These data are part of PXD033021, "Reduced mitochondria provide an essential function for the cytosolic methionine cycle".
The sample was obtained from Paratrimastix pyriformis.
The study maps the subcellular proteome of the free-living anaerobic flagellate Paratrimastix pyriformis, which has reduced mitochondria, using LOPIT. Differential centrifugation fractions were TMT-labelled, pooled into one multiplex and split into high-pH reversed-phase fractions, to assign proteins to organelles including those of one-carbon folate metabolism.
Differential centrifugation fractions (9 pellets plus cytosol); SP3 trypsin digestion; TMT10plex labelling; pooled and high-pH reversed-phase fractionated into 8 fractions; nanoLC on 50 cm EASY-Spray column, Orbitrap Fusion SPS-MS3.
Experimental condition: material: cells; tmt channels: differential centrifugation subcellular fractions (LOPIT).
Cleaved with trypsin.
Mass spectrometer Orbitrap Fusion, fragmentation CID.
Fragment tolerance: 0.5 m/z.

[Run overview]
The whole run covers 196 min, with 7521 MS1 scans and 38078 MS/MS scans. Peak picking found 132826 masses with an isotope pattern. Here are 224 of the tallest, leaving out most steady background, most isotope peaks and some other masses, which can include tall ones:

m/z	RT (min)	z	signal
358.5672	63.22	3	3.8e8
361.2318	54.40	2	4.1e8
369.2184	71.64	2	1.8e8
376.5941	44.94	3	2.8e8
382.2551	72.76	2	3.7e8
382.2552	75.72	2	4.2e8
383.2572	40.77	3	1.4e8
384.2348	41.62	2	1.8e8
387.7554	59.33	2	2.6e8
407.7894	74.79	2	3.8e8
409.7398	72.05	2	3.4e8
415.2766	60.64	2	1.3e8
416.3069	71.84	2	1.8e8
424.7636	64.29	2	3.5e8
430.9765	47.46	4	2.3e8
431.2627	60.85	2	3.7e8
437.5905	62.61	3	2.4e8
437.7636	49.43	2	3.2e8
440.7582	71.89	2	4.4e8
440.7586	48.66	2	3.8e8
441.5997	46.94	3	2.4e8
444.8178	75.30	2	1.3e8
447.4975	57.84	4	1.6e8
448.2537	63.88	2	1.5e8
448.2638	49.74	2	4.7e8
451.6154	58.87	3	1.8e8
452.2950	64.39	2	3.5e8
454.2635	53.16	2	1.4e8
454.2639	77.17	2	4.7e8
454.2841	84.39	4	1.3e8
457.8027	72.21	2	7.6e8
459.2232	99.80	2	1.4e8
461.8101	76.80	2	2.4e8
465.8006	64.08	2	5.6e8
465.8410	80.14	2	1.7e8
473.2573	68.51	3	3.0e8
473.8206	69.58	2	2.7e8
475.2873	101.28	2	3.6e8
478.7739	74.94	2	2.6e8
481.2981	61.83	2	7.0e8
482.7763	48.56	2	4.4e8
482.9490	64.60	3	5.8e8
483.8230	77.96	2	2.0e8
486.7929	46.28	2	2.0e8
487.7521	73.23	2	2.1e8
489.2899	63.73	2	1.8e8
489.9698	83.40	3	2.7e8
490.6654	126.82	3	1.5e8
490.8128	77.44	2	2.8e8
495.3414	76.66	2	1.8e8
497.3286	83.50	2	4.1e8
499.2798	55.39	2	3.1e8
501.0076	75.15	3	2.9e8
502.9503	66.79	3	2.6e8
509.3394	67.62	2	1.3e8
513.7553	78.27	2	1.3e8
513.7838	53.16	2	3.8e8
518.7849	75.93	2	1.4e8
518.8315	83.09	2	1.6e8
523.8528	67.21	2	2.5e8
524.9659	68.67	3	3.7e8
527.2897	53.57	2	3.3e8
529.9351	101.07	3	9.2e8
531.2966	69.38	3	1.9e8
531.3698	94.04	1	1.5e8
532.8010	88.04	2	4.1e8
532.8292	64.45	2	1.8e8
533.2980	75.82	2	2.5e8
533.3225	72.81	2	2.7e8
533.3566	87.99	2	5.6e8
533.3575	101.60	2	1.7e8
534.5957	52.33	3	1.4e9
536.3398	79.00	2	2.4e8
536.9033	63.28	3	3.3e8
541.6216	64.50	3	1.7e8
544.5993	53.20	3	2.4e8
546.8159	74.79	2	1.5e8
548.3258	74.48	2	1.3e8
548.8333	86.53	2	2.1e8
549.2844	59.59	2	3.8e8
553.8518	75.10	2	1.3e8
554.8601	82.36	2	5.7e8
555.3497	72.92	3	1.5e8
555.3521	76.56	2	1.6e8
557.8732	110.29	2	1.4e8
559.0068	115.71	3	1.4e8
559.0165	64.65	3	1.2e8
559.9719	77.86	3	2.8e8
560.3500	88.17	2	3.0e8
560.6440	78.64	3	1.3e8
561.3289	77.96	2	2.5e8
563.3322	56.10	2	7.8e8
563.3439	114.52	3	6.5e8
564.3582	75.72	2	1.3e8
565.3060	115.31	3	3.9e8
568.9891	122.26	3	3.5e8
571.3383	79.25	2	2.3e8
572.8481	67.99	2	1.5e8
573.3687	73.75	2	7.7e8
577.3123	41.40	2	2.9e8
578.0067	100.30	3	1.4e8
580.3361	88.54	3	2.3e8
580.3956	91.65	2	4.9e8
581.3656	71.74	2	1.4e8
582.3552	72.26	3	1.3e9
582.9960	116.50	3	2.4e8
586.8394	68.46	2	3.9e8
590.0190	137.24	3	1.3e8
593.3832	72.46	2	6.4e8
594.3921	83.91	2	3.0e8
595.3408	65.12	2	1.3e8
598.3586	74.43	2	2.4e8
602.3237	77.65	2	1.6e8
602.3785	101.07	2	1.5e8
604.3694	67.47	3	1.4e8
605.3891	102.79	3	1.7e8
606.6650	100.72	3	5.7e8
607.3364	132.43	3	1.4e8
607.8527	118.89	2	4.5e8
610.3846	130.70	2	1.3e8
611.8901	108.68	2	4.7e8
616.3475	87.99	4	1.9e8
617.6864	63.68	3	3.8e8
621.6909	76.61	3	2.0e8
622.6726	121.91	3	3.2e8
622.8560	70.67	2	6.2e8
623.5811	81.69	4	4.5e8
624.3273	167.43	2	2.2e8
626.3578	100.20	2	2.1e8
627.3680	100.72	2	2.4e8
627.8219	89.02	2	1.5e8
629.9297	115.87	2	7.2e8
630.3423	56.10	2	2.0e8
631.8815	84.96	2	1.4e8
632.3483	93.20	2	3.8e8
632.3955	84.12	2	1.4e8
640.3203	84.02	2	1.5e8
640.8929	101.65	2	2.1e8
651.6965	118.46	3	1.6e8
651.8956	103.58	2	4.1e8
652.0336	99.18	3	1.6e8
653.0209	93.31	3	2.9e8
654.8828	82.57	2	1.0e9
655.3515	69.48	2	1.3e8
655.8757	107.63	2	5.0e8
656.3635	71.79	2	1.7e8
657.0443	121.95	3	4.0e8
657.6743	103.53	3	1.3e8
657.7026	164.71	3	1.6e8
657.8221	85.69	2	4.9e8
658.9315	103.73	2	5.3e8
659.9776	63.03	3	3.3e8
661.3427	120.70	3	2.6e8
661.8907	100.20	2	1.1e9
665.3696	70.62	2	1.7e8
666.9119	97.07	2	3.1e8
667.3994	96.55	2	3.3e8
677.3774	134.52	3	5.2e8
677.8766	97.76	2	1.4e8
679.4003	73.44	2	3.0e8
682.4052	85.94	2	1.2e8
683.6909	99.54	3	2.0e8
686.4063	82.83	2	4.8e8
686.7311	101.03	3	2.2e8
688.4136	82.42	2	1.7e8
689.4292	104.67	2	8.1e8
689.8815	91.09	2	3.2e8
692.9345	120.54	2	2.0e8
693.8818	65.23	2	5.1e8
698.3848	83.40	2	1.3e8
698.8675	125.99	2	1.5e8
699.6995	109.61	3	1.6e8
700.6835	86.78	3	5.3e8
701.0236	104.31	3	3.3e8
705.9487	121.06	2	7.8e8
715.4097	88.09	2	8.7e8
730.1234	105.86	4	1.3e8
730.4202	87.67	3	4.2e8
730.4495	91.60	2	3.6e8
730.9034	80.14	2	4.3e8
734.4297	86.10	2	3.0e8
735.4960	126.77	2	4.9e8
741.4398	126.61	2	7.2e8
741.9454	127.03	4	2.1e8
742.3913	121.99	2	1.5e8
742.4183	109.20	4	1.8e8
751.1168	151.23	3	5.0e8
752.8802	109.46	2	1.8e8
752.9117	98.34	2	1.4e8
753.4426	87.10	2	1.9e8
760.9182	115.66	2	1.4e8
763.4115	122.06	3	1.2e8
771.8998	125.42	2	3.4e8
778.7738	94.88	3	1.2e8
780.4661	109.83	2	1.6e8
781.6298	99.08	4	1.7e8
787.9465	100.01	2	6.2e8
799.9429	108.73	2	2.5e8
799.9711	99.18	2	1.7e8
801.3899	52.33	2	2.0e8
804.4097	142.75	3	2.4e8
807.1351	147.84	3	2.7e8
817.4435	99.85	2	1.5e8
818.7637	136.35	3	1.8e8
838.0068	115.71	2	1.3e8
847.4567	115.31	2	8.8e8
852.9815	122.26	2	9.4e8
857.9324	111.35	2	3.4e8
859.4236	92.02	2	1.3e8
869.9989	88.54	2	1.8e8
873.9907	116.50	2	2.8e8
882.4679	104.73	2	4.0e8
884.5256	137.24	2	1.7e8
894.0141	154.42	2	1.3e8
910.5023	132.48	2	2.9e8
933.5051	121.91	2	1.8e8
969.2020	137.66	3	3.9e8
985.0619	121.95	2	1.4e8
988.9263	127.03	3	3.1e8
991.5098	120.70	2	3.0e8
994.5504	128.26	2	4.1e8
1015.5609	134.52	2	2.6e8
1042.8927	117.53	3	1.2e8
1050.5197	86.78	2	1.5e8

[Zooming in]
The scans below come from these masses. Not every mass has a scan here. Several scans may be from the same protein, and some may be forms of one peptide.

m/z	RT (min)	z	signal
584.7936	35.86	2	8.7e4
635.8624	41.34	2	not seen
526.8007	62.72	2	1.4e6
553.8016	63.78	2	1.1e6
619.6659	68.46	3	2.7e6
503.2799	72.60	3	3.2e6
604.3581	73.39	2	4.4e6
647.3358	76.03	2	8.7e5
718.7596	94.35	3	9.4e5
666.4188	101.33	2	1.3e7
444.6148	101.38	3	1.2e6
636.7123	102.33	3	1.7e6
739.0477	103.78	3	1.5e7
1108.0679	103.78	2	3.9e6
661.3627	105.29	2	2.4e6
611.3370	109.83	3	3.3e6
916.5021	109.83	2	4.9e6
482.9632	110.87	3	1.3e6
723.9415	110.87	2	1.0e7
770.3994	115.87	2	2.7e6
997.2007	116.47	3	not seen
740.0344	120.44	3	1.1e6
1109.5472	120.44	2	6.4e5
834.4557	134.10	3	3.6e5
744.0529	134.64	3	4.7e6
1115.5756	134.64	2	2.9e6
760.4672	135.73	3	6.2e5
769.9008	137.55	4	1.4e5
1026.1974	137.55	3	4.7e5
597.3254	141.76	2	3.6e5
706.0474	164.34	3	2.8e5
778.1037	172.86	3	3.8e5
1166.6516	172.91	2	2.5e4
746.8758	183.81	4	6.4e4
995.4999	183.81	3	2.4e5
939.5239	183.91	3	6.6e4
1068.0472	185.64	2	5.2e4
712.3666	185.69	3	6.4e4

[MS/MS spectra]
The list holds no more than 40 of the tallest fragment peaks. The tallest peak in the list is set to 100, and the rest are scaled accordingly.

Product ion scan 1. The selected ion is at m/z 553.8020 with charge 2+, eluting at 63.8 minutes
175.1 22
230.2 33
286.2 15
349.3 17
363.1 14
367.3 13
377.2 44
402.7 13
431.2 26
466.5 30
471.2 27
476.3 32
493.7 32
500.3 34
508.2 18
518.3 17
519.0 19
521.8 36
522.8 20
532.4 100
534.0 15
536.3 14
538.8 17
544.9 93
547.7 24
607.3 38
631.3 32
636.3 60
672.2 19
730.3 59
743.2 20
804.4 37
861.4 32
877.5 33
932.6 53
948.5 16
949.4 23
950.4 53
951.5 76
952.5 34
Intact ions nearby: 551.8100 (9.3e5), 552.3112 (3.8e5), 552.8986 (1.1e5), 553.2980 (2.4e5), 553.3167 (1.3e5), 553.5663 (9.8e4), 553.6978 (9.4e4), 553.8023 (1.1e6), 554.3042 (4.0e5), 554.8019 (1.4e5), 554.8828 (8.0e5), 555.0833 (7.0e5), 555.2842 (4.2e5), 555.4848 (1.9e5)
Fragment matches:
175.1 y1 +R
471.2 y5
631.3 y6 +C(cam)
730.3 y7 +V
377.2 b1 +(tmt)-F
476.3 b2 +V
636.3 b3 +C(cam)
804.4 b5 +PA
861.4 b6 +G
349.3 a1
544.9 p-H2O++
ID: (tmt)-FVC(cam)PAGAR (95%)
From: Ribosome-binding protein 1 (PAPYR_9433, A0ABQ8UE16)

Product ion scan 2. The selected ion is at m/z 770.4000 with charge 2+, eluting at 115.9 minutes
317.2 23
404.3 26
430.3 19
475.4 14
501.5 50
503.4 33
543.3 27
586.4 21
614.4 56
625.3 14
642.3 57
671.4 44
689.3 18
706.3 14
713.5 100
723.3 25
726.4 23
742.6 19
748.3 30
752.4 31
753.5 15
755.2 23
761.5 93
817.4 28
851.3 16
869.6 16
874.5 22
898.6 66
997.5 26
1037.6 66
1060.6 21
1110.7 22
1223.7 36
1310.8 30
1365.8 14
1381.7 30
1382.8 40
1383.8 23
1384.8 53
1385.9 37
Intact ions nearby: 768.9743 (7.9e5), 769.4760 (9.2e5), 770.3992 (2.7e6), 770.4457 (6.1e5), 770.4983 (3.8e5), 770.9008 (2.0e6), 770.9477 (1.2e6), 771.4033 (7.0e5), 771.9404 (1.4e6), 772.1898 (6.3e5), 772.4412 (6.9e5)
Fragment matches:
723.3 y6
851.3 y7 +Q
1037.6 y8 +W
1223.7 y10 +SV
317.2 b1 +(tmt)-S
404.3 b2 +S
503.4 b3 +V
689.3 b4 +W
817.4 b5 +Q
874.5 b6 +G
1060.6 b7 +W
1365.8 b10 +TGF
706.3 y6-NH3
671.4 b4-H2O
475.4 a3
761.5 p-H2O++
ID: (tmt)-SSVWQGWTGFR (99%)
From: FAD-dependent oxidoreductase (PAPYR_1887, A0ABQ8UW21)

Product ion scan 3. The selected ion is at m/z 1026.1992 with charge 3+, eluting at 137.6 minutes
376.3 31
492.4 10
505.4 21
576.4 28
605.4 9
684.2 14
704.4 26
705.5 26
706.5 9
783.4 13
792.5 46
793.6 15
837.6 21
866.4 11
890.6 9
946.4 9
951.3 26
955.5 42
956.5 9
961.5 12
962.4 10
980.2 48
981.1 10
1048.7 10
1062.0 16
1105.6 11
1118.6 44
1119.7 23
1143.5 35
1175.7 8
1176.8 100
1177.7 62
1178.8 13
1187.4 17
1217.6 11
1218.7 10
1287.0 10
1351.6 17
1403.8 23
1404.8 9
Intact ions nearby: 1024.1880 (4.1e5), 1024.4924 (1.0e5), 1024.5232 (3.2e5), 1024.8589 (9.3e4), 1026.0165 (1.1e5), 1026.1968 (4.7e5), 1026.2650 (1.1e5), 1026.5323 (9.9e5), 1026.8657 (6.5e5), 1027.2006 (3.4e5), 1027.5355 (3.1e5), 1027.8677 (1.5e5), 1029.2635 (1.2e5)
Fragment matches:
376.3 y1 +K(tmt)
505.4 y2 +E
576.4 y3 +A
705.5 y4 +E
792.5 y5 +S
955.5 y6 +Y
1118.6 y7 +Y
1217.6 y8 +V
1403.8 y10 +GE
951.3 y15++
1187.4 y21++
492.4 b2 +(tmt)-YV
605.4 b3 +L
704.4 b4 +V
890.6 b6 +GE
961.5 b7 +A
1048.7 b8 +S
1105.6 b9 +G
1176.8 b10 +A
837.6 b15++
866.4 b16++ +G
980.2 b18++ +EV
1062.0 b19++ +Y
1143.5 b20++ +Y
1287.0 b23++ +SEA
1351.6 b24++ +E
706.5 y4 iso1
793.6 y5 iso1
956.5 y6 iso1
962.4 b7 iso1
1119.7 y7 iso1
1177.7 b10 iso1
1404.8 y10 iso1
ID: (tmt)-YVLVGEASGAPESALGEVYYSEAEK(tmt) (99%)
From: Coagulation factor 5/8 type domain protein (PAPYR_1279, A0ABQ8USK9)

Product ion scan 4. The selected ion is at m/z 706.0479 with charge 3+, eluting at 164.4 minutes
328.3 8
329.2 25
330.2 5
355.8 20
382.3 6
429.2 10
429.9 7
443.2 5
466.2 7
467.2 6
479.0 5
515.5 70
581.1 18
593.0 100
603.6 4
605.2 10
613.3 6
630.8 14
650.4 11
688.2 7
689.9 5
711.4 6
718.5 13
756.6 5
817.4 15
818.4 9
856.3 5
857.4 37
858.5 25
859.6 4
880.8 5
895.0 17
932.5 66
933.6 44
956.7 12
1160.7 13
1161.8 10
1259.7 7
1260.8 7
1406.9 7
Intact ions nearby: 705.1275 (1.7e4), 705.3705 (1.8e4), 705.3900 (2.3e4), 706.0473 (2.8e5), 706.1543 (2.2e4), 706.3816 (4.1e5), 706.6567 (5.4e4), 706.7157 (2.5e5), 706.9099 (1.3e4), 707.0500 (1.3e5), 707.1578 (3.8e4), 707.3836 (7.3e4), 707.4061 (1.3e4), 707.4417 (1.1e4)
Fragment matches:
329.2 y3 +PGR
466.2 y4 +H
613.3 y5 +F
355.8 y6++ +P
857.4 y7 +F
429.2 y7++
956.7 y8 +V
479.0 y8++
593.0 y10++ +PM
650.4 y11++ +D
756.6 y13++ +LV
605.2 b3 +(tmt)-LFD
718.5 b4 +L
817.4 b5 +V
932.5 b6 +D
515.5 b7++ +P
1160.7 b8 +M
581.1 b8++
1259.7 b9 +V
630.8 b9++
1406.9 b10 +F
895.0 b13++ +PFH
818.4 b5 iso1
858.5 y7 iso1
933.6 b6 iso1
1161.8 b8 iso1
ID: (tmt)-LFDLVDPMVFPFHPGR (99%)
From: Ribosome-binding protein 1 (PAPYR_9433, A0ABQ8UE16)

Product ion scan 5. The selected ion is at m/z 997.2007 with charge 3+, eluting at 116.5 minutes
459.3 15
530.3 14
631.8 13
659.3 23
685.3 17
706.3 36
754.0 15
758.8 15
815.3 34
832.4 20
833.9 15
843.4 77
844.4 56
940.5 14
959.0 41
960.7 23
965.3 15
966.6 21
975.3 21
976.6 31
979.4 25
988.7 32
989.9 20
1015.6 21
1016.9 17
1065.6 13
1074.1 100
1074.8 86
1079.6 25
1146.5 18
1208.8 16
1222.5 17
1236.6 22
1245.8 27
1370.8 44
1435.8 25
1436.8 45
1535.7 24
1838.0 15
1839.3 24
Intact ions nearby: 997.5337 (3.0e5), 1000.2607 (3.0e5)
Fragment matches:
832.4 y8
960.7 y9 +Q
1370.8 y13
976.6 y18++
1074.1 y20++ +PP
706.3 b4
843.4 b5 +H
940.5 b6 +P
959.0 b15++
1015.6 b16++ +I
1079.6 b17++ +Q
815.3 y8-NH3 or a5
ID: (tmt)-VTIYHPPPEIENPEAIQTASEAVVR (90%)
From: Ribosome-binding protein 1 (PAPYR_9433, A0ABQ8UE16)

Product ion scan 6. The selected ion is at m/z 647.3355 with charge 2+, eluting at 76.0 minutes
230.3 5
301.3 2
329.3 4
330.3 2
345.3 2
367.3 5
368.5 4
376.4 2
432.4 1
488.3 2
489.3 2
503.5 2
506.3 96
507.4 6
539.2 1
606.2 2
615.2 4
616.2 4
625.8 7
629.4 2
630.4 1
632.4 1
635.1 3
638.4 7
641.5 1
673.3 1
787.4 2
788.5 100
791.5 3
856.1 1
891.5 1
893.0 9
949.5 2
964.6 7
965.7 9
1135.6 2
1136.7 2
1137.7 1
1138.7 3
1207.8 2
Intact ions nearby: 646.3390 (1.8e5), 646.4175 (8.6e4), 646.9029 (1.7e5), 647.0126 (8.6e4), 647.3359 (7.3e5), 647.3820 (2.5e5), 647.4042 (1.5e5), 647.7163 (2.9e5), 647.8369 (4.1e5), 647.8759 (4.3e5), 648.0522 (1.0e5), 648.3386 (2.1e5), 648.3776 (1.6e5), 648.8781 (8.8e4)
Fragment matches:
506.3 y4
791.5 y7 +LGD
345.3 b1 +(tmt)-D
788.5 b6
638.4 p-H2O++
507.4 y4 iso1
ID: (tmt)-DSALGDPSFR (99%)
From: Ribosome-binding protein 1 (PAPYR_9433, A0ABQ8UE16)

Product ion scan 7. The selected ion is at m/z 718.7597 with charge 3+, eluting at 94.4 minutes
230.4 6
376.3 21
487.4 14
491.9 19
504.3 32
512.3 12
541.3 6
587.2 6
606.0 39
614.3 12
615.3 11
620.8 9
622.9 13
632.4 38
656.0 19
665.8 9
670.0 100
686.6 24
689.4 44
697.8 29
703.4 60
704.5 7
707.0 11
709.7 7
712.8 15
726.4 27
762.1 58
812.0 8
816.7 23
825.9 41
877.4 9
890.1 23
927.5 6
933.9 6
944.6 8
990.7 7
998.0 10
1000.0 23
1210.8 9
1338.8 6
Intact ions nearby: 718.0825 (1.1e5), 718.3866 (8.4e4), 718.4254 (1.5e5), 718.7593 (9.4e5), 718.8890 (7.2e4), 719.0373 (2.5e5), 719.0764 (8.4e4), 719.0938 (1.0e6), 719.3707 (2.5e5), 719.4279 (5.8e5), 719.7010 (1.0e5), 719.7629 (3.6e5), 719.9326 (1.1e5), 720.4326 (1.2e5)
Fragment matches:
376.3 y1 +K(tmt)
504.3 y2 +Q
632.4 y3 +Q
703.4 y4 +A
816.7 y5 +L
944.6 y6 +Q
587.2 y8++ +VE
487.4 b2 +(tmt)-TR
491.9 b7++
541.3 b8++ +V
1210.8 b9 +E
606.0 b9++
1338.8 b10 +Q
670.0 b10++
726.4 b11++ +L
762.1 b12++ +A
825.9 b13++ +Q
890.1 b14++ +Q
614.3 y3-H2O
927.5 y6-NH3
712.8 p-H2O+++
704.5 y4 iso1
ID: (tmt)-TRPGVLEVEQLAQQK(tmt) (99%)
From: Ribosome-binding protein 1 (PAPYR_9433, A0ABQ8UE16)

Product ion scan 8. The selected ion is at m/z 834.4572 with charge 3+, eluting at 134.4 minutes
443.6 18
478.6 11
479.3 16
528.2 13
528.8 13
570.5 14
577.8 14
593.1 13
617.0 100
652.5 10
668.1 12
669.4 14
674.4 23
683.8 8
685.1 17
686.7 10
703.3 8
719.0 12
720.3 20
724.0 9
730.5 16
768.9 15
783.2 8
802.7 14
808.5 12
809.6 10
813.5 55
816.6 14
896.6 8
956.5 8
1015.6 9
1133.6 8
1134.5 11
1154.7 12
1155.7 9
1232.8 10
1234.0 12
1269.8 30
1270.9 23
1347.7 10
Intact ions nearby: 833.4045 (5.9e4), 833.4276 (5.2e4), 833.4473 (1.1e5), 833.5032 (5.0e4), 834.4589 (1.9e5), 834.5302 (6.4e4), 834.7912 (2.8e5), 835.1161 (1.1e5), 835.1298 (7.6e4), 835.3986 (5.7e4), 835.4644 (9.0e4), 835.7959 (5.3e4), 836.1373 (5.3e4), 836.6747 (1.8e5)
Fragment matches:
808.5 y5
1232.8 y9
617.0 y9++
1347.7 y10 +D
674.4 y10++
724.0 y11++ +V
956.5 b7
1154.7 b9 +VV
577.8 b9++
1269.8 b10 +D
683.8 b11++ +P
1155.7 b9 iso1
1270.9 b10 iso1
ID: (tmt)-EVEALNAVVDPPETPFTSK(tmt) (90%)
From: KIF-binding protein (PAPYR_7300, A0ABQ8UHD1)

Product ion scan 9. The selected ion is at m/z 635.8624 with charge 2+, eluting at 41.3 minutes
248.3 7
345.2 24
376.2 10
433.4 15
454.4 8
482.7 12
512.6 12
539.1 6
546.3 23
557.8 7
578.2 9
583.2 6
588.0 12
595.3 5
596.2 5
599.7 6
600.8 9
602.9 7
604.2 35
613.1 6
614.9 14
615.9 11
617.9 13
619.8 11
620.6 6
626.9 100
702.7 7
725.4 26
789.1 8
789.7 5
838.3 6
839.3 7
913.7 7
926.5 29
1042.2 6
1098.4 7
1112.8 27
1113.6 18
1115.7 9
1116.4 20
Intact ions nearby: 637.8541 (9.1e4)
Fragment matches:
376.2 y1 +K(tmt)
433.4 y2 +G
546.3 y3 +I
926.5 y6 +HNE
345.2 b1 +(tmt)-D
596.2 b3 +HN
725.4 b4 +E
838.3 b5 +I
578.2 b3-H2O
454.4 a2
626.9 p-H2O++
ID: (tmt)-DHNEIGK(tmt) (99%)
From: Maltase (PAPYR_2976, A0ABQ8UVG1)

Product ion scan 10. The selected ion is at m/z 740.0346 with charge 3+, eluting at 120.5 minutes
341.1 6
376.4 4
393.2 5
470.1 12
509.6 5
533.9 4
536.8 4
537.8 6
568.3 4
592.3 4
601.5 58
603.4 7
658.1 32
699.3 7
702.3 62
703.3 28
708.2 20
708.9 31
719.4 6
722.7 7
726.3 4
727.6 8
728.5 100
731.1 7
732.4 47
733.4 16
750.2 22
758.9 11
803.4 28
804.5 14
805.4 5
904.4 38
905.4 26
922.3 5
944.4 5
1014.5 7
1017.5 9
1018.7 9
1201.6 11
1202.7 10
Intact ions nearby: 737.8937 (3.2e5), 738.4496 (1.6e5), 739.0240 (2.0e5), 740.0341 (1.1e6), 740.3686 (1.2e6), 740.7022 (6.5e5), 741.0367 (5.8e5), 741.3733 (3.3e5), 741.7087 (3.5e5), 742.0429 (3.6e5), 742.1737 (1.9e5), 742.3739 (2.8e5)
Fragment matches:
702.3 y5
803.4 y6 +T
904.4 y7 +T
1017.5 y8 +I
509.6 y8++
393.2 b1 +(tmt)-Y
603.4 b3 +PL
732.4 b4 +E
944.4 b6 +PD
536.8 b7++ +Q
1201.6 b8 +E
601.5 b8++
658.1 b9++ +I
708.2 b10++ +T
758.9 b11++ +T
592.3 b8-H2O++
699.3 b10-H2O++
703.3 y5 iso1
733.4 b4 iso1
804.5 y6 iso1
905.4 y7 iso1
ID: (tmt)-YPLEPDQEITTPDWER (99%)
From: Replication factor C subunit 3 (PAPYR_2522, A0ABQ8URC9)

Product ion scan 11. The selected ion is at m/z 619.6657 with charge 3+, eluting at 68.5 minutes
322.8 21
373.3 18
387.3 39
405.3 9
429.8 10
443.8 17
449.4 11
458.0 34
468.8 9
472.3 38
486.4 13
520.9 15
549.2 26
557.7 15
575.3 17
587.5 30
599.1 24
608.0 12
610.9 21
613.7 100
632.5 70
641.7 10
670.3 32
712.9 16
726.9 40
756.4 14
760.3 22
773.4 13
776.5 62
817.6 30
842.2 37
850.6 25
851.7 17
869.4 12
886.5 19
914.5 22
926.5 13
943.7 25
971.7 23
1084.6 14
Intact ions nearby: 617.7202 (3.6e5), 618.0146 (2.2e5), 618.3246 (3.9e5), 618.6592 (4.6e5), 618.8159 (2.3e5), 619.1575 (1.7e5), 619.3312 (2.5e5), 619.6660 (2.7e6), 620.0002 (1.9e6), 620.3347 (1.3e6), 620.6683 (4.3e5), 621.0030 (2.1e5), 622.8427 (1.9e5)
Fragment matches:
405.3 y3 +VMR
575.3 y5 +GI
632.5 y6 +G
760.3 y7 +Q
817.6 y8 +G
914.5 y9 +P
458.0 y9++
971.7 y10 +G
486.4 y10++
1084.6 y11 +L
322.8 b3++ +(tmt)-REE
773.4 b4 +E
886.5 b5 +L
443.8 b5++
943.7 b6 +G
472.3 b6++
520.9 b7++ +P
549.2 b8++ +G
670.3 b11++ +QGG
726.9 b12++ +I
776.5 b13++ +V
842.2 b14++ +M
756.4 b4-NH3
869.4 b5-NH3
926.5 b6-NH3
387.3 y3-H2O or b4++
ID: (tmt)-REEELGPGQGGIVMR (99%)
From: FAD-dependent oxidoreductase (PAPYR_1887, A0ABQ8UW21)

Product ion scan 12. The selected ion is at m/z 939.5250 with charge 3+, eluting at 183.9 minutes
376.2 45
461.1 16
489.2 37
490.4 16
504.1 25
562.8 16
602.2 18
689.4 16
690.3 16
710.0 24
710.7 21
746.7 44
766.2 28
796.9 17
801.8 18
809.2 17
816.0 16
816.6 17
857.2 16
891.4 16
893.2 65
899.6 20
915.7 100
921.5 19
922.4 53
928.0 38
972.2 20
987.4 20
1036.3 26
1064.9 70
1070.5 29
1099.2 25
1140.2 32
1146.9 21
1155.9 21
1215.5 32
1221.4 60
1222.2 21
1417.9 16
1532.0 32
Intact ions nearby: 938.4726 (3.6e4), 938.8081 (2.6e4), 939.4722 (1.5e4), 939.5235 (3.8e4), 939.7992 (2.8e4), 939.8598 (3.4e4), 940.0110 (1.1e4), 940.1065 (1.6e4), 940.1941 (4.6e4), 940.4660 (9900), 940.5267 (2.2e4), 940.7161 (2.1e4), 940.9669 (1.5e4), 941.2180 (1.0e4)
Fragment matches:
376.2 y1 +K(tmt)
489.2 y2 +L
602.2 y3 +I
689.4 y4 +S
746.7 y5 +G
987.4 y7 +IQ
710.0 b12++
766.2 b13++ +L
801.8 b14++ +A
915.7 b16++ +QV
972.2 b17++ +I
1064.9 b19++ +QG
1221.4 b22++ +SIL
1099.2 b20-H2O++
1036.3 b18++ or y17-NH3++
490.4 y2 iso1
ID: (tmt)-ANADAGGDQLFELAQVIQGSILK(tmt) (90%)
From: Ribosome-binding protein 1 (PAPYR_9433, A0ABQ8UE16)

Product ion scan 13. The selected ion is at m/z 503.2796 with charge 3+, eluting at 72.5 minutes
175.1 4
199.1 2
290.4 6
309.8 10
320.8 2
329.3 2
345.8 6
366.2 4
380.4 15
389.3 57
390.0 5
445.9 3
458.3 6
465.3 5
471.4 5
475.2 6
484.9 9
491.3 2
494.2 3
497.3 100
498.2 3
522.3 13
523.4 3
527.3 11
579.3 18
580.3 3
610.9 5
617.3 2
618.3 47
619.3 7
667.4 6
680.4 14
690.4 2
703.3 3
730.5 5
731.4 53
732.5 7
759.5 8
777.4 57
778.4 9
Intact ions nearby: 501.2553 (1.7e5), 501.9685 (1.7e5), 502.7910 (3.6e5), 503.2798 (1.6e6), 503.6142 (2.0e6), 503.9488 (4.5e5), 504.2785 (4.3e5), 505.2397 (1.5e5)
Fragment matches:
175.1 y1 +R
522.3 y4 +PHI
579.3 y5 +G
680.4 y6 +T
777.4 y7 +P
389.3 y7++
445.9 y8++ +L
329.3 b1 +(tmt)-V
458.3 b2 +E
618.3 b3 +C(cam)
309.8 b3++
731.4 b4 +L
465.3 b6++ +PT
610.9 b9++ +GPH
667.4 b10++ +I
759.5 y7-H2O
380.4 y7-H2O++
484.9 b7-H2O++
497.3 p-H2O+++
523.4 y4 iso1
580.3 y5 iso1
619.3 b3 iso1
732.5 b4 iso1
778.4 y7 iso1
ID: (tmt)-VEC(cam)LPTGPHIR (99%)
From: Maltase (PAPYR_2976, A0ABQ8UVG1)

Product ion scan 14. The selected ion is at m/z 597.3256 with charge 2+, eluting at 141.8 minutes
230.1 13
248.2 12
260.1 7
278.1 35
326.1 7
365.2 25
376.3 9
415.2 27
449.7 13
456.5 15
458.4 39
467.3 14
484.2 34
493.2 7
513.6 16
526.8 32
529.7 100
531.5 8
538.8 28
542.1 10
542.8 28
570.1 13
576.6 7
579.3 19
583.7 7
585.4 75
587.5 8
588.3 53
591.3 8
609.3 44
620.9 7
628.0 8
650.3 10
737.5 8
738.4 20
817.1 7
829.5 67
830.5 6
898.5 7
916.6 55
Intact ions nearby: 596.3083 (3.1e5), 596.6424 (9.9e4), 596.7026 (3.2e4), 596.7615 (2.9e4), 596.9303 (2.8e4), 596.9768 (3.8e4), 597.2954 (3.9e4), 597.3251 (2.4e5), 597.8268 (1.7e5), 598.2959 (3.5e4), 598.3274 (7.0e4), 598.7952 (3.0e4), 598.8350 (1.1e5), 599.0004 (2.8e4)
Fragment matches:
278.1 y2 +C(cam)V
365.2 y3 +S
609.3 y5 +PF
738.4 y6 +E
456.5 b2 +(tmt)-II
585.4 b3 +E
829.5 b5 +PF
916.6 b6 +S
260.1 y2-H2O
591.3 y5-H2O
898.5 b6-H2O
588.3 p-H2O++
830.5 b5 iso1
ID: (tmt)-IIEPFSC(cam)V (98%)
From: 26S proteasome non-ATPase regulatory subunit 11 (PAPYR_1388, A0ABQ8UUI3)

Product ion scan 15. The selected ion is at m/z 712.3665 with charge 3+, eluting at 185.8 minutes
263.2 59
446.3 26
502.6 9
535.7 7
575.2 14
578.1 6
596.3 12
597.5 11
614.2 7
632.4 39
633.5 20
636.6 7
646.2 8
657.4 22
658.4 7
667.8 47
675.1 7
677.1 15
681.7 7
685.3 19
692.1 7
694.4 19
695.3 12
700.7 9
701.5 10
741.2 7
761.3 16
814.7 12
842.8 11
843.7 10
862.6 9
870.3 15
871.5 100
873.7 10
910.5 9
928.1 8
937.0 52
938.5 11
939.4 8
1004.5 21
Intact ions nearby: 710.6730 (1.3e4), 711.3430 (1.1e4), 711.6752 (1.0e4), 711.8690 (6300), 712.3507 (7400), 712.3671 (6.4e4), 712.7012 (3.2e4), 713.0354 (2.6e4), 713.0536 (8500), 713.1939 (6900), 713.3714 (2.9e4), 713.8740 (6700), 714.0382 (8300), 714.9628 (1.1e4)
Fragment matches:
263.2 y2 +PF
614.2 y5 +YGM
870.3 y7 +QQ
1004.5 b7
842.8 b12++
871.5 b13++ +G
937.0 b14++ +M
575.2 b3-H2O
862.6 b13-H2O++
928.1 b14-H2O++
761.3 b11++ or b5-NH3
ID: (tmt)-YSIQGIINFQQYGMPF (90%)
From: Maltase (PAPYR_2976, A0ABQ8UVG1)

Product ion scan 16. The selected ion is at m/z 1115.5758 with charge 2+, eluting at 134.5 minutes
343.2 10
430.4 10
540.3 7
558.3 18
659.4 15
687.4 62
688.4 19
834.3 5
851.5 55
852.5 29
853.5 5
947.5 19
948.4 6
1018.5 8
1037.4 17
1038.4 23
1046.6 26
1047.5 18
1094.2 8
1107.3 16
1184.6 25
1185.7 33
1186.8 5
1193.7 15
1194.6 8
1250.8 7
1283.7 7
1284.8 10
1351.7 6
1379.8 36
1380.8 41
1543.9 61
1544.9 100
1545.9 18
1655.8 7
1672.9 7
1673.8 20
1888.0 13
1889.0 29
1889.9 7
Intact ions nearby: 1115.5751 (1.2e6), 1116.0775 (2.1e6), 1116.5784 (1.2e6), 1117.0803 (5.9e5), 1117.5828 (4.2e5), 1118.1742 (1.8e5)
Fragment matches:
851.5 y7
1037.4 y9 +GE
1184.6 y10 +F
1283.7 y11 +V
1543.9 y13 +PY
1672.9 y14 +E
1888.0 y16 +SQ
343.2 b1 +(tmt)-I
430.4 b2 +S
558.3 b3 +Q
687.4 b4 +E
947.5 b6 +PY
1046.6 b7 +V
1193.7 b8 +F
1250.8 b9 +G
1379.8 b10 +E
834.3 y7-NH3
1655.8 y14-NH3
540.3 b3-H2O
659.4 a4
1018.5 a7
1351.7 a10
688.4 b4 iso1
852.5 y7 iso1
948.4 b6 iso1
1047.5 b7 iso1
1194.6 b8 iso1
ID: (tmt)-ISQEPYVFGEPYTAIMR (99%)
From: Maltase (PAPYR_2976, A0ABQ8UVG1)

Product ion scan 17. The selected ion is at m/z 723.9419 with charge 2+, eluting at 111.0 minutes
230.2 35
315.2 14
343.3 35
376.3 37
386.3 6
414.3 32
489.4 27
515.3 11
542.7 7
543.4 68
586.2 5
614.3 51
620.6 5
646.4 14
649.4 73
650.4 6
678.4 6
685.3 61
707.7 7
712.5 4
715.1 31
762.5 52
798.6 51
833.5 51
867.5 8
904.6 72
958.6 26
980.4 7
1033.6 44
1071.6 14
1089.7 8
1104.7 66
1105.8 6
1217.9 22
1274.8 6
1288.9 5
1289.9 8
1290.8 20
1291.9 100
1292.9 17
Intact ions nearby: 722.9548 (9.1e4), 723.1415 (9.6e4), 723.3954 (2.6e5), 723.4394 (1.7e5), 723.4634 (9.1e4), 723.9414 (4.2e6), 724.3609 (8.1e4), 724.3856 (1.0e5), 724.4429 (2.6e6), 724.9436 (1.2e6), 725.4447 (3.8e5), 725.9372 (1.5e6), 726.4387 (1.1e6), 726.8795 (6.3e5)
Fragment matches:
376.3 y1 +K(tmt)
489.4 y2 +L
649.4 y3 +C(cam)
762.5 y4 +L
833.5 y5 +A
904.6 y6 +A
1033.6 y7 +E
1104.7 y8 +A
343.3 b1 +(tmt)-L
414.3 b2 +A
543.4 b3 +E
614.3 b4 +A
685.3 b5 +A
798.6 b6 +L
958.6 b7 +C(cam)
1071.6 b8 +L
315.2 a1
386.3 a2
515.3 a3
715.1 p-H2O++
650.4 y3 iso1
1105.8 y8 iso1
ID: (tmt)-LAEAALC(cam)LK(tmt) (99%)
From: 26S proteasome non-ATPase regulatory subunit 11 (PAPYR_1388, A0ABQ8UUI3)

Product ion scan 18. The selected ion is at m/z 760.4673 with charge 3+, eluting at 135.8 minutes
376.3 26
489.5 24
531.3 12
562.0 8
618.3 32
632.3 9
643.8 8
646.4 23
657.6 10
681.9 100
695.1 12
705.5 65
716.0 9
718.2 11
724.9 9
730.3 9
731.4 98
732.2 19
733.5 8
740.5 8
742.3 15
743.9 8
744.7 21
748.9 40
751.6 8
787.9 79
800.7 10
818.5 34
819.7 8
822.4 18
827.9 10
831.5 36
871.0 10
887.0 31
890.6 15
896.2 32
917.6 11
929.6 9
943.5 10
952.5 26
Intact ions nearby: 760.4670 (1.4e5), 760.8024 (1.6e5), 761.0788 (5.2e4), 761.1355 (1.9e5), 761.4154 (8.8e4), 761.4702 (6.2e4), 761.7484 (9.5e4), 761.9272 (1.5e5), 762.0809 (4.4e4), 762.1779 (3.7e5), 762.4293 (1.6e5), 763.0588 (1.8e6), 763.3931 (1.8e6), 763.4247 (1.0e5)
Fragment matches:
376.3 y1 +K(tmt)
489.5 y2 +L
618.3 y3 +E
705.5 y4 +S
818.5 y5 +L
917.6 y6 +V
531.3 b5++
646.4 b7++ +TE
681.9 b8++ +A
731.4 b9++ +V
787.9 b10++ +L
831.5 b11++ +S
896.2 b12++ +E
952.5 b13++ +L
887.0 b12-H2O++
819.7 y5 iso1
ID: (tmt)-K(tmt)EVFVTEAVLSELK(tmt) (99%)
From: Mago nashi-like protein (PAPYR_3505, A0ABQ8UQ87)

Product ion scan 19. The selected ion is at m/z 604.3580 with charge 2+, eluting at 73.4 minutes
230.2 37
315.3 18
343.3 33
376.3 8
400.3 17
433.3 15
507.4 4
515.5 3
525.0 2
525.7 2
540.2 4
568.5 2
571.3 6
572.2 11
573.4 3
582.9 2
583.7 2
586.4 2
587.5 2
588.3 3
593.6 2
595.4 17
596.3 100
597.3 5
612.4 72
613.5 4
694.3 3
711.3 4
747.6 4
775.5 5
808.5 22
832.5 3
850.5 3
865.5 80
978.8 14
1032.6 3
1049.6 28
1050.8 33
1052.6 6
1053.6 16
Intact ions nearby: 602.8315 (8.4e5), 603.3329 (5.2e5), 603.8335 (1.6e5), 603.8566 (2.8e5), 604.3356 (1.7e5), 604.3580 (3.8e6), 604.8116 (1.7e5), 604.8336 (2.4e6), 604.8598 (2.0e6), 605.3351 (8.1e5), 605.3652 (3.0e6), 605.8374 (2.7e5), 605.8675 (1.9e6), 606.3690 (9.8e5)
Fragment matches: no assignments
ID: unknown

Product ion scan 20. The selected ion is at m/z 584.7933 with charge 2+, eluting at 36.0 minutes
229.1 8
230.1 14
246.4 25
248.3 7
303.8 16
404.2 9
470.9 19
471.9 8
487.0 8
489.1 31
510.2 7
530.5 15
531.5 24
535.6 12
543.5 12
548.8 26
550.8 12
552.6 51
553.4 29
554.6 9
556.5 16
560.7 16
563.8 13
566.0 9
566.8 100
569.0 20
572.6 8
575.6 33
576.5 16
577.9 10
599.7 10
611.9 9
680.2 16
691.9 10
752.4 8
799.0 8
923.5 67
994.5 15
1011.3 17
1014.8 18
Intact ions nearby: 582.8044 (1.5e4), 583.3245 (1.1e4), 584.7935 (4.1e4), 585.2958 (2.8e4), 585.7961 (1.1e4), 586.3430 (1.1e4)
Fragment matches:
246.4 y2 +AR
489.1 y4 +NE
680.2 b4
923.5 b6 +NE
994.5 b7 +A
229.1 y2-NH3
575.6 p-H2O++
ID: (tmt)-SYAENEAR (35%); else anything else (65%)
From: MAGE family (PAPYR_8000, A0ABQ8UGZ9), if the peptide is right

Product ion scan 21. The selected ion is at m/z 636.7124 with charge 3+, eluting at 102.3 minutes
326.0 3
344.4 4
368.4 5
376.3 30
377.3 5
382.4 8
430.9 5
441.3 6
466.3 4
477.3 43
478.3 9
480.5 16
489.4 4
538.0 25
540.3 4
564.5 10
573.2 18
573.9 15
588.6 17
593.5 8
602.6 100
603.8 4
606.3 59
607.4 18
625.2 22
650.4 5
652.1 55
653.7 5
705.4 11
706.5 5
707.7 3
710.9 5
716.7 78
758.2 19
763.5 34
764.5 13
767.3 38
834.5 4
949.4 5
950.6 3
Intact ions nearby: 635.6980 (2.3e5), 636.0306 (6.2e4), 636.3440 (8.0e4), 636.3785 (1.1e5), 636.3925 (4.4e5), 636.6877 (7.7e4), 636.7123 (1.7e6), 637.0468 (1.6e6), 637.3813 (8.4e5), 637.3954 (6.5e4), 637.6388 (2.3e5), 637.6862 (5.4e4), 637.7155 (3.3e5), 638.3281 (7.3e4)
Fragment matches:
376.3 y1 +K(tmt)
477.3 y2 +T
606.3 y3 +E
705.4 y4 +V
834.5 y5 +E
949.4 y6 +D
573.2 y8++ +PV
650.4 b4
763.5 b5 +L
382.4 b5++
430.9 b6++ +P
480.5 b7++ +V
538.0 b8++ +D
602.6 b9++ +E
652.1 b10++ +V
716.7 b11++ +E
767.3 b12++ +T
466.3 y6-H2O++
564.5 y8-H2O++
758.2 b12-H2O++
593.5 b9-H2O++ or b3
377.3 y1 iso1
478.3 y2 iso1
607.4 y3 iso1
706.5 y4 iso1
764.5 b5 iso1
950.6 y6 iso1
ID: (tmt)-HLIGLPVDEVETK(tmt) (99%)
From: 26S proteasome non-ATPase regulatory subunit 11 (PAPYR_1388, A0ABQ8UUI3)

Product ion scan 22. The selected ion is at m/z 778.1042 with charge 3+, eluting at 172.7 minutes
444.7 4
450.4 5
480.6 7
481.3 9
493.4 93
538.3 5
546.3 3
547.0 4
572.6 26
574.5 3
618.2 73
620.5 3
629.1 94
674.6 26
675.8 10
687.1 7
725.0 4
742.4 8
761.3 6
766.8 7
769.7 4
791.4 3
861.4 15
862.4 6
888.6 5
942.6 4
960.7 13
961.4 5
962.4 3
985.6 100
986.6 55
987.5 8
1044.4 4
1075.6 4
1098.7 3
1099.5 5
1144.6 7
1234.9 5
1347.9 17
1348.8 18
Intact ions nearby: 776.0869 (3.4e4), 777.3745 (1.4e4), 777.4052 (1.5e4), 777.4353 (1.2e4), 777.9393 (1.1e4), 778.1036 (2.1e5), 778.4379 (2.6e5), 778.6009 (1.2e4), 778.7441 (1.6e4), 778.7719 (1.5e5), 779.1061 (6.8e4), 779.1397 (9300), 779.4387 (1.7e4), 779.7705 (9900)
Fragment matches:
450.4 y3 +FQR
791.4 y6 +EVI
888.6 y7 +P
985.6 y8 +P
493.4 y8++
1098.7 y9 +I
687.1 y11++ +NC(cam)
861.4 b5
960.7 b6 +V
481.3 b6++
1234.9 b8 +NC(cam)
618.2 b8++
1347.9 b9 +I
674.6 b9++
862.4 b5 iso1
986.6 y8 iso1
1348.8 b9 iso1
ID: (tmt)-LYELLVNC(cam)IPPEVIFQR (90%)
From: Replication factor C subunit 3 (PAPYR_2522, A0ABQ8URC9)

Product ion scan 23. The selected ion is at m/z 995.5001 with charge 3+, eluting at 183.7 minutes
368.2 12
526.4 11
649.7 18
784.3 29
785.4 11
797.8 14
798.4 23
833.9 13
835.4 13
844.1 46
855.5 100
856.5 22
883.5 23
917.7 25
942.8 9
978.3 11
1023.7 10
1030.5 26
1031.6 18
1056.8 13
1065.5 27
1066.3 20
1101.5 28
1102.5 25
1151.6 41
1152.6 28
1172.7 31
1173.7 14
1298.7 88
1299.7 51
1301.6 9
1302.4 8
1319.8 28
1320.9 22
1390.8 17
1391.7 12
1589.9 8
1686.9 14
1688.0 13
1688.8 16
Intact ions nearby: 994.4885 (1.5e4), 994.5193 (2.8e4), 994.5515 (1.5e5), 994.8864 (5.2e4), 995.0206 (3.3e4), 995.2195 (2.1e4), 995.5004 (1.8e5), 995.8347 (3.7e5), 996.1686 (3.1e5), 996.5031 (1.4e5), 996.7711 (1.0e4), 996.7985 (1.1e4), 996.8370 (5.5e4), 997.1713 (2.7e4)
Fragment matches:
526.4 y4
784.3 y6 +EE
883.5 y7 +V
1030.5 y8 +F
1101.5 y9 +A
1172.7 y10 +A
1319.8 y11 +F
1390.8 y12 +A
1589.9 y14 +QA
1686.9 y15 +P
844.1 y15++
917.7 y16++ +F
1065.5 y19++ +PAQ
855.5 b5
1151.6 b8 +PAQ
1298.7 b9 +F
833.9 b13++
942.8 b15++ +FA
978.3 b16++ +A
785.4 y6 iso1
856.5 b5 iso1
1031.6 y8 iso1
1102.5 y9 iso1
1152.6 b8 iso1
1173.7 y10 iso1
1299.7 b9 iso1
1391.7 y12 iso1
1688.0 y15 iso1
ID: (tmt)-DFTFDPAQFPQAAFAAFVEELHTR (99%)
From: Maltase (PAPYR_2976, A0ABQ8UVG1)

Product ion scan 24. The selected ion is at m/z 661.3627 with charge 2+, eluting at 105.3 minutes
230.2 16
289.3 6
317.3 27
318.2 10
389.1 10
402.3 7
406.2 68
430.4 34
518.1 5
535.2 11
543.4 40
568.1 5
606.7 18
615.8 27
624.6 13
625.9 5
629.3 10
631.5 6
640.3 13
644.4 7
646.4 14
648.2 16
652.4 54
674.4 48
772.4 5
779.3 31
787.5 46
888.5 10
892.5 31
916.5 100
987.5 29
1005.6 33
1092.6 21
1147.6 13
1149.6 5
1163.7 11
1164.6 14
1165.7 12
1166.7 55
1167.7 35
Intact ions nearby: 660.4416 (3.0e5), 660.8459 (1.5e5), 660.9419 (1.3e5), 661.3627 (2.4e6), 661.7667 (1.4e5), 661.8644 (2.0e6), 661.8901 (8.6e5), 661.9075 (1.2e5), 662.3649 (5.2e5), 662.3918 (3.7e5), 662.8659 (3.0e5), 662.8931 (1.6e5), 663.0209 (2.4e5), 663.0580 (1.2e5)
Fragment matches:
406.2 y3 +AC(cam)R
535.2 y4 +E
648.2 y5 +L
779.3 y6 +M
892.5 y7 +L
1005.6 y8 +L
317.3 b1 +(tmt)-S
430.4 b2 +L
543.4 b3 +L
674.4 b4 +M
787.5 b5 +L
916.5 b6 +E
987.5 b7 +A
1147.6 b8 +C(cam)
389.1 y3-NH3
518.1 y4-NH3
289.3 a1
402.3 a2
646.4 a4
888.5 a6
652.4 p-H2O++
ID: (tmt)-SLLMLEAC(cam)R (99%)
From: Replication factor C subunit 3 (PAPYR_2522, A0ABQ8URC9)

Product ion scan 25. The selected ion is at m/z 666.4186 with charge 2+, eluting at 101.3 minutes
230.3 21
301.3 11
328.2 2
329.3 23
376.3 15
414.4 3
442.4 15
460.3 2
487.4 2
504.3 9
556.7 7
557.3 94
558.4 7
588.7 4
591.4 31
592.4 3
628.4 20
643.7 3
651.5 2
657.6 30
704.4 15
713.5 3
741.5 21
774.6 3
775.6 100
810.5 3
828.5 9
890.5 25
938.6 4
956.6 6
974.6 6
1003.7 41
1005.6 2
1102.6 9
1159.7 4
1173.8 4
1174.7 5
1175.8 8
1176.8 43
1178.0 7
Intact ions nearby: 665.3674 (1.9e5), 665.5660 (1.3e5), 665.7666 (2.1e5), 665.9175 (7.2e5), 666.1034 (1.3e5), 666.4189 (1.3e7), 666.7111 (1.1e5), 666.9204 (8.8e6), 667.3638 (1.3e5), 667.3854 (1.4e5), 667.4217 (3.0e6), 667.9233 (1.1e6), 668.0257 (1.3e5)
Fragment matches:
376.3 y1 +K(tmt)
504.3 y2 +Q
591.4 y3 +S
704.4 y4 +L
775.6 y5 +A
890.5 y6 +D
1003.7 y7 +L
329.3 b1 +(tmt)-V
442.4 b2 +L
557.3 b3 +D
628.4 b4 +A
741.5 b5 +L
828.5 b6 +S
956.6 b7 +Q
487.4 y2-NH3
810.5 b6-H2O
938.6 b7-H2O
301.3 a1
414.4 a2
713.5 a5
657.6 p-H2O++
558.4 b3 iso1
592.4 y3 iso1
ID: (tmt)-VLDALSQK(tmt) (99%)
From: 26S proteasome non-ATPase regulatory subunit 11 (PAPYR_1388, A0ABQ8UUI3)

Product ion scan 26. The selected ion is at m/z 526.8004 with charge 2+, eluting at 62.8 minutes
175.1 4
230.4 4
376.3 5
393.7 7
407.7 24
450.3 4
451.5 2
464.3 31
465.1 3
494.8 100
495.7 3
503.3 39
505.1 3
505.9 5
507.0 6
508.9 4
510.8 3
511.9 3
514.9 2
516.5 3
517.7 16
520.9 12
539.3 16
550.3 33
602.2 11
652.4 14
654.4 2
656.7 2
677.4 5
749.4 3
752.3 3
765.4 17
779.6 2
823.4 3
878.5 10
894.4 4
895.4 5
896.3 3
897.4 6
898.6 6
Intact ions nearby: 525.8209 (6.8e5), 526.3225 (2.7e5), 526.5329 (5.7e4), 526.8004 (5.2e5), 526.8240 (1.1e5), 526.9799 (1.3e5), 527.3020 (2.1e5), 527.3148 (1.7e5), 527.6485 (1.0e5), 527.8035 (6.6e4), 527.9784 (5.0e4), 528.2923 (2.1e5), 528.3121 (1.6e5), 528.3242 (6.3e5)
Fragment matches:
175.1 y1 +R
550.3 y4 +VYL
752.3 y6 +SD
503.3 b3 +(tmt)-ASD
602.2 b4 +V
765.4 b5 +Y
878.5 b6 +L
517.7 p-H2O++
ID: (tmt)-ASDVYLR (98%)
From: Pre-mRNA-splicing factor 18 (PAPYR_2996, A0ABQ8UR24)

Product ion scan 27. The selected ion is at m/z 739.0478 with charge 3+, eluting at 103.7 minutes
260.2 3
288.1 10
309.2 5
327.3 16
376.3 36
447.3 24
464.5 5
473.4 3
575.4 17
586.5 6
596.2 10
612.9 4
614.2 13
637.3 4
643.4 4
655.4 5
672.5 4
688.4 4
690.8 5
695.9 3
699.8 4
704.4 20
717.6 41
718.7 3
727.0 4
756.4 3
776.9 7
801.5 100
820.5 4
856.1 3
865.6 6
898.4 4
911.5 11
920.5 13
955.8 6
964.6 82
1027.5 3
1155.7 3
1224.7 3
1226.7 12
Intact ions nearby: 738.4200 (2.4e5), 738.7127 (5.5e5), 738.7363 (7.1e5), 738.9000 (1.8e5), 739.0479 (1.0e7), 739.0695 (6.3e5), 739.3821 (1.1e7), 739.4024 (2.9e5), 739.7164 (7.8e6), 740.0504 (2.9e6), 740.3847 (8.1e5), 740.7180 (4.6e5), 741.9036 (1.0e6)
Fragment matches:
376.3 y1 +K(tmt)
447.3 y2 +A
575.4 y3 +Q
704.4 y4 +E
473.4 y7++ +GAI
688.4 y11++
801.5 y13++ +PE
865.6 y14++ +Q
964.6 y16++ +PT
288.1 b3 +(ac)-SAS
614.2 b6 +PTQ
699.8 b14++
756.4 b15++ +I
920.5 b18++ +EQA
596.2 b6-H2O
655.4 b13-H2O++
690.8 b14-H2O++
911.5 b18-H2O++
260.2 a3
ID: (ac)-SASPTQPELTESGAIEQAK(tmt) (99%)
From: 26S proteasome non-ATPase regulatory subunit 11 (PAPYR_1388, A0ABQ8UUI3)

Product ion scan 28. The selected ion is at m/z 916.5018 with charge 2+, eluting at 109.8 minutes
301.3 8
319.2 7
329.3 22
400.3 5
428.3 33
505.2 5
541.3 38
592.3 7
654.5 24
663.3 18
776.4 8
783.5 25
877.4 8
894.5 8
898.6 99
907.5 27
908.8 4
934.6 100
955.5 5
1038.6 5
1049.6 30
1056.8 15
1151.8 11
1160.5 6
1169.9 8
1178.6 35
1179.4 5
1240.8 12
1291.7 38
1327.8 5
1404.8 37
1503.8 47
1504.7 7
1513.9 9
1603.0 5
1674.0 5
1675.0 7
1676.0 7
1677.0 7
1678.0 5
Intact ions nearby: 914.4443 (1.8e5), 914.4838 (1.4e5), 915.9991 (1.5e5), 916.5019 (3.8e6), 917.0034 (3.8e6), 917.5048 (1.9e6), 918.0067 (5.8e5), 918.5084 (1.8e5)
Fragment matches:
319.2 y3 +SGR
505.2 y5 +GE
592.3 y6 +S
663.3 y7 +A
776.4 y8 +I
877.4 y9 +T
934.6 y10 +G
1049.6 y11 +D
1178.6 y12 +E
1291.7 y13 +L
1404.8 y14 +L
1503.8 y15 +V
329.3 b1 +(tmt)-V
428.3 b2 +V
541.3 b3 +L
654.5 b4 +L
783.5 b5 +E
898.6 b6 +D
955.5 b7 +G
1056.8 b8 +T
1169.9 b9 +I
1240.8 b10 +A
1327.8 b11 +S
1513.9 b13 +GE
1160.5 y12-H2O
1038.6 b8-H2O
1151.8 b9-H2O
301.3 a1
400.3 a2
907.5 p-H2O++
1179.4 y12 iso1
1504.7 y15 iso1
ID: (tmt)-VVLLEDGTIASGESGR (99%)
From: FAD-dependent oxidoreductase (PAPYR_1887, A0ABQ8UW21)

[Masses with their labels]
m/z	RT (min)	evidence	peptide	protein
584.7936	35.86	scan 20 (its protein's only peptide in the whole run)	(tmt)-SYAENEAR (only a guess)	MAGE family (A0ABQ8UGZ9), if the peptide is right (rests on one peptide)
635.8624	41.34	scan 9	(tmt)-DHNEIGK(tmt)	Maltase (A0ABQ8UVG1)
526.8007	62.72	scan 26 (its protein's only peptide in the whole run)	(tmt)-ASDVYLR	Pre-mRNA-splicing factor 18 (A0ABQ8UR24) (rests on one peptide)
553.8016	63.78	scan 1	(tmt)-FVC(cam)PAGAR	Ribosome-binding protein 1 (A0ABQ8UE16)
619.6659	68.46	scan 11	(tmt)-REEELGPGQGGIVMR	FAD-dependent oxidoreductase (A0ABQ8UW21)
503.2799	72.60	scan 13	(tmt)-VEC(cam)LPTGPHIR	Maltase (A0ABQ8UVG1)
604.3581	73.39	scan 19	unlabelled	-
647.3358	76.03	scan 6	(tmt)-DSALGDPSFR	Ribosome-binding protein 1 (A0ABQ8UE16)
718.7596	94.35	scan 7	(tmt)-TRPGVLEVEQLAQQK(tmt)	Ribosome-binding protein 1 (A0ABQ8UE16)
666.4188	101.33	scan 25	(tmt)-VLDALSQK(tmt)	26S proteasome non-ATPase regulatory subunit 11 (A0ABQ8UUI3)
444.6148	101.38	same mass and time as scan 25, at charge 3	(tmt)-VLDALSQK(tmt)	26S proteasome non-ATPase regulatory subunit 11 (A0ABQ8UUI3)
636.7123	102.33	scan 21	(tmt)-HLIGLPVDEVETK(tmt)	26S proteasome non-ATPase regulatory subunit 11 (A0ABQ8UUI3)
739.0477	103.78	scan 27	(ac)-SASPTQPELTESGAIEQAK(tmt)	26S proteasome non-ATPase regulatory subunit 11 (A0ABQ8UUI3)
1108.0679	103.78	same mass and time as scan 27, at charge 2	(ac)-SASPTQPELTESGAIEQAK(tmt)	26S proteasome non-ATPase regulatory subunit 11 (A0ABQ8UUI3)
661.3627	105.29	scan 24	(tmt)-SLLMLEAC(cam)R	Replication factor C subunit 3 (A0ABQ8URC9)
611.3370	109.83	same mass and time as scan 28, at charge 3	(tmt)-VVLLEDGTIASGESGR	FAD-dependent oxidoreductase (A0ABQ8UW21)
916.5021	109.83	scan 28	(tmt)-VVLLEDGTIASGESGR	FAD-dependent oxidoreductase (A0ABQ8UW21)
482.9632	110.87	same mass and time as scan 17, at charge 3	(tmt)-LAEAALC(cam)LK(tmt)	26S proteasome non-ATPase regulatory subunit 11 (A0ABQ8UUI3)
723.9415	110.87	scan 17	(tmt)-LAEAALC(cam)LK(tmt)	26S proteasome non-ATPase regulatory subunit 11 (A0ABQ8UUI3)
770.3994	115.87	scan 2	(tmt)-SSVWQGWTGFR	FAD-dependent oxidoreductase (A0ABQ8UW21)
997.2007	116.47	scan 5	(tmt)-VTIYHPPPEIENPEAIQTASEAVVR	Ribosome-binding protein 1 (A0ABQ8UE16)
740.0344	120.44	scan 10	(tmt)-YPLEPDQEITTPDWER	Replication factor C subunit 3 (A0ABQ8URC9)
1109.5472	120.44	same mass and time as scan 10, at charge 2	(tmt)-YPLEPDQEITTPDWER	Replication factor C subunit 3 (A0ABQ8URC9)
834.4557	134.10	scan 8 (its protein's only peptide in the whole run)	(tmt)-EVEALNAVVDPPETPFTSK(tmt)	KIF-binding protein (A0ABQ8UHD1) (rests on one peptide)
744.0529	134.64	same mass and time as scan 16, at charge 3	(tmt)-ISQEPYVFGEPYTAIMR	Maltase (A0ABQ8UVG1)
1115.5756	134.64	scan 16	(tmt)-ISQEPYVFGEPYTAIMR	Maltase (A0ABQ8UVG1)
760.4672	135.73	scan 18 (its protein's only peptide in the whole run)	(tmt)-K(tmt)EVFVTEAVLSELK(tmt)	Mago nashi-like protein (A0ABQ8UQ87) (rests on one peptide)
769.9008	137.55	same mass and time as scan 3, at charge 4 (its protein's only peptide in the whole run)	(tmt)-YVLVGEASGAPESALGEVYYSEAEK(tmt)	Coagulation factor 5/8 type domain protein (A0ABQ8USK9) (rests on one peptide)
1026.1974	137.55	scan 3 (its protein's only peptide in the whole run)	(tmt)-YVLVGEASGAPESALGEVYYSEAEK(tmt)	Coagulation factor 5/8 type domain protein (A0ABQ8USK9) (rests on one peptide)
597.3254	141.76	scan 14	(tmt)-IIEPFSC(cam)V	26S proteasome non-ATPase regulatory subunit 11 (A0ABQ8UUI3)
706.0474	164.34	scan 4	(tmt)-LFDLVDPMVFPFHPGR	Ribosome-binding protein 1 (A0ABQ8UE16)
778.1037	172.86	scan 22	(tmt)-LYELLVNC(cam)IPPEVIFQR	Replication factor C subunit 3 (A0ABQ8URC9)
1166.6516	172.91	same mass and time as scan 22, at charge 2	(tmt)-LYELLVNC(cam)IPPEVIFQR	Replication factor C subunit 3 (A0ABQ8URC9)
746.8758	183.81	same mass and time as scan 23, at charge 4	(tmt)-DFTFDPAQFPQAAFAAFVEELHTR	Maltase (A0ABQ8UVG1)
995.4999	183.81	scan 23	(tmt)-DFTFDPAQFPQAAFAAFVEELHTR	Maltase (A0ABQ8UVG1)
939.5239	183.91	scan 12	(tmt)-ANADAGGDQLFELAQVIQGSILK(tmt)	Ribosome-binding protein 1 (A0ABQ8UE16)
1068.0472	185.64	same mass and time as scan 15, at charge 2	(tmt)-YSIQGIINFQQYGMPF	Maltase (A0ABQ8UVG1)
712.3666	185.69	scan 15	(tmt)-YSIQGIINFQQYGMPF	Maltase (A0ABQ8UVG1)

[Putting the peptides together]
- Scans 1, 4, 5, 6, 7 and 12: 6 peptides of Ribosome-binding protein 1 (PAPYR_9433, A0ABQ8UE16). These scans cover residues 105-114, 1158-1172, 1211-1226, 1329-1353, 1853-1860 and 2312-2334 of its 2342 residues.
- Scans 2, 11 and 28: 3 peptides of FAD-dependent oxidoreductase (PAPYR_1887, A0ABQ8UW21). These scans cover residues 205-215, 254-269 and 630-644 of its 716 residues.
- Scans 9, 13, 15, 16 and 23: 5 peptides of Maltase (PAPYR_2976, A0ABQ8UVG1). These scans cover residues 61-71, 313-336, 571-586 and 590-613 of its 926 residues.
- Scans 10, 22 and 24: 3 peptides of Replication factor C subunit 3 (PAPYR_2522, A0ABQ8URC9). These scans cover residues 237-245, 249-264 and 289-305 of its 364 residues.
- Scans 14, 17, 21, 25 and 27: 5 peptides of 26S proteasome non-ATPase regulatory subunit 11 (PAPYR_1388, A0ABQ8UUI3). These scans cover residues 2-20, 208-216, 302-309, 316-328 and 374-381 of its 386 residues.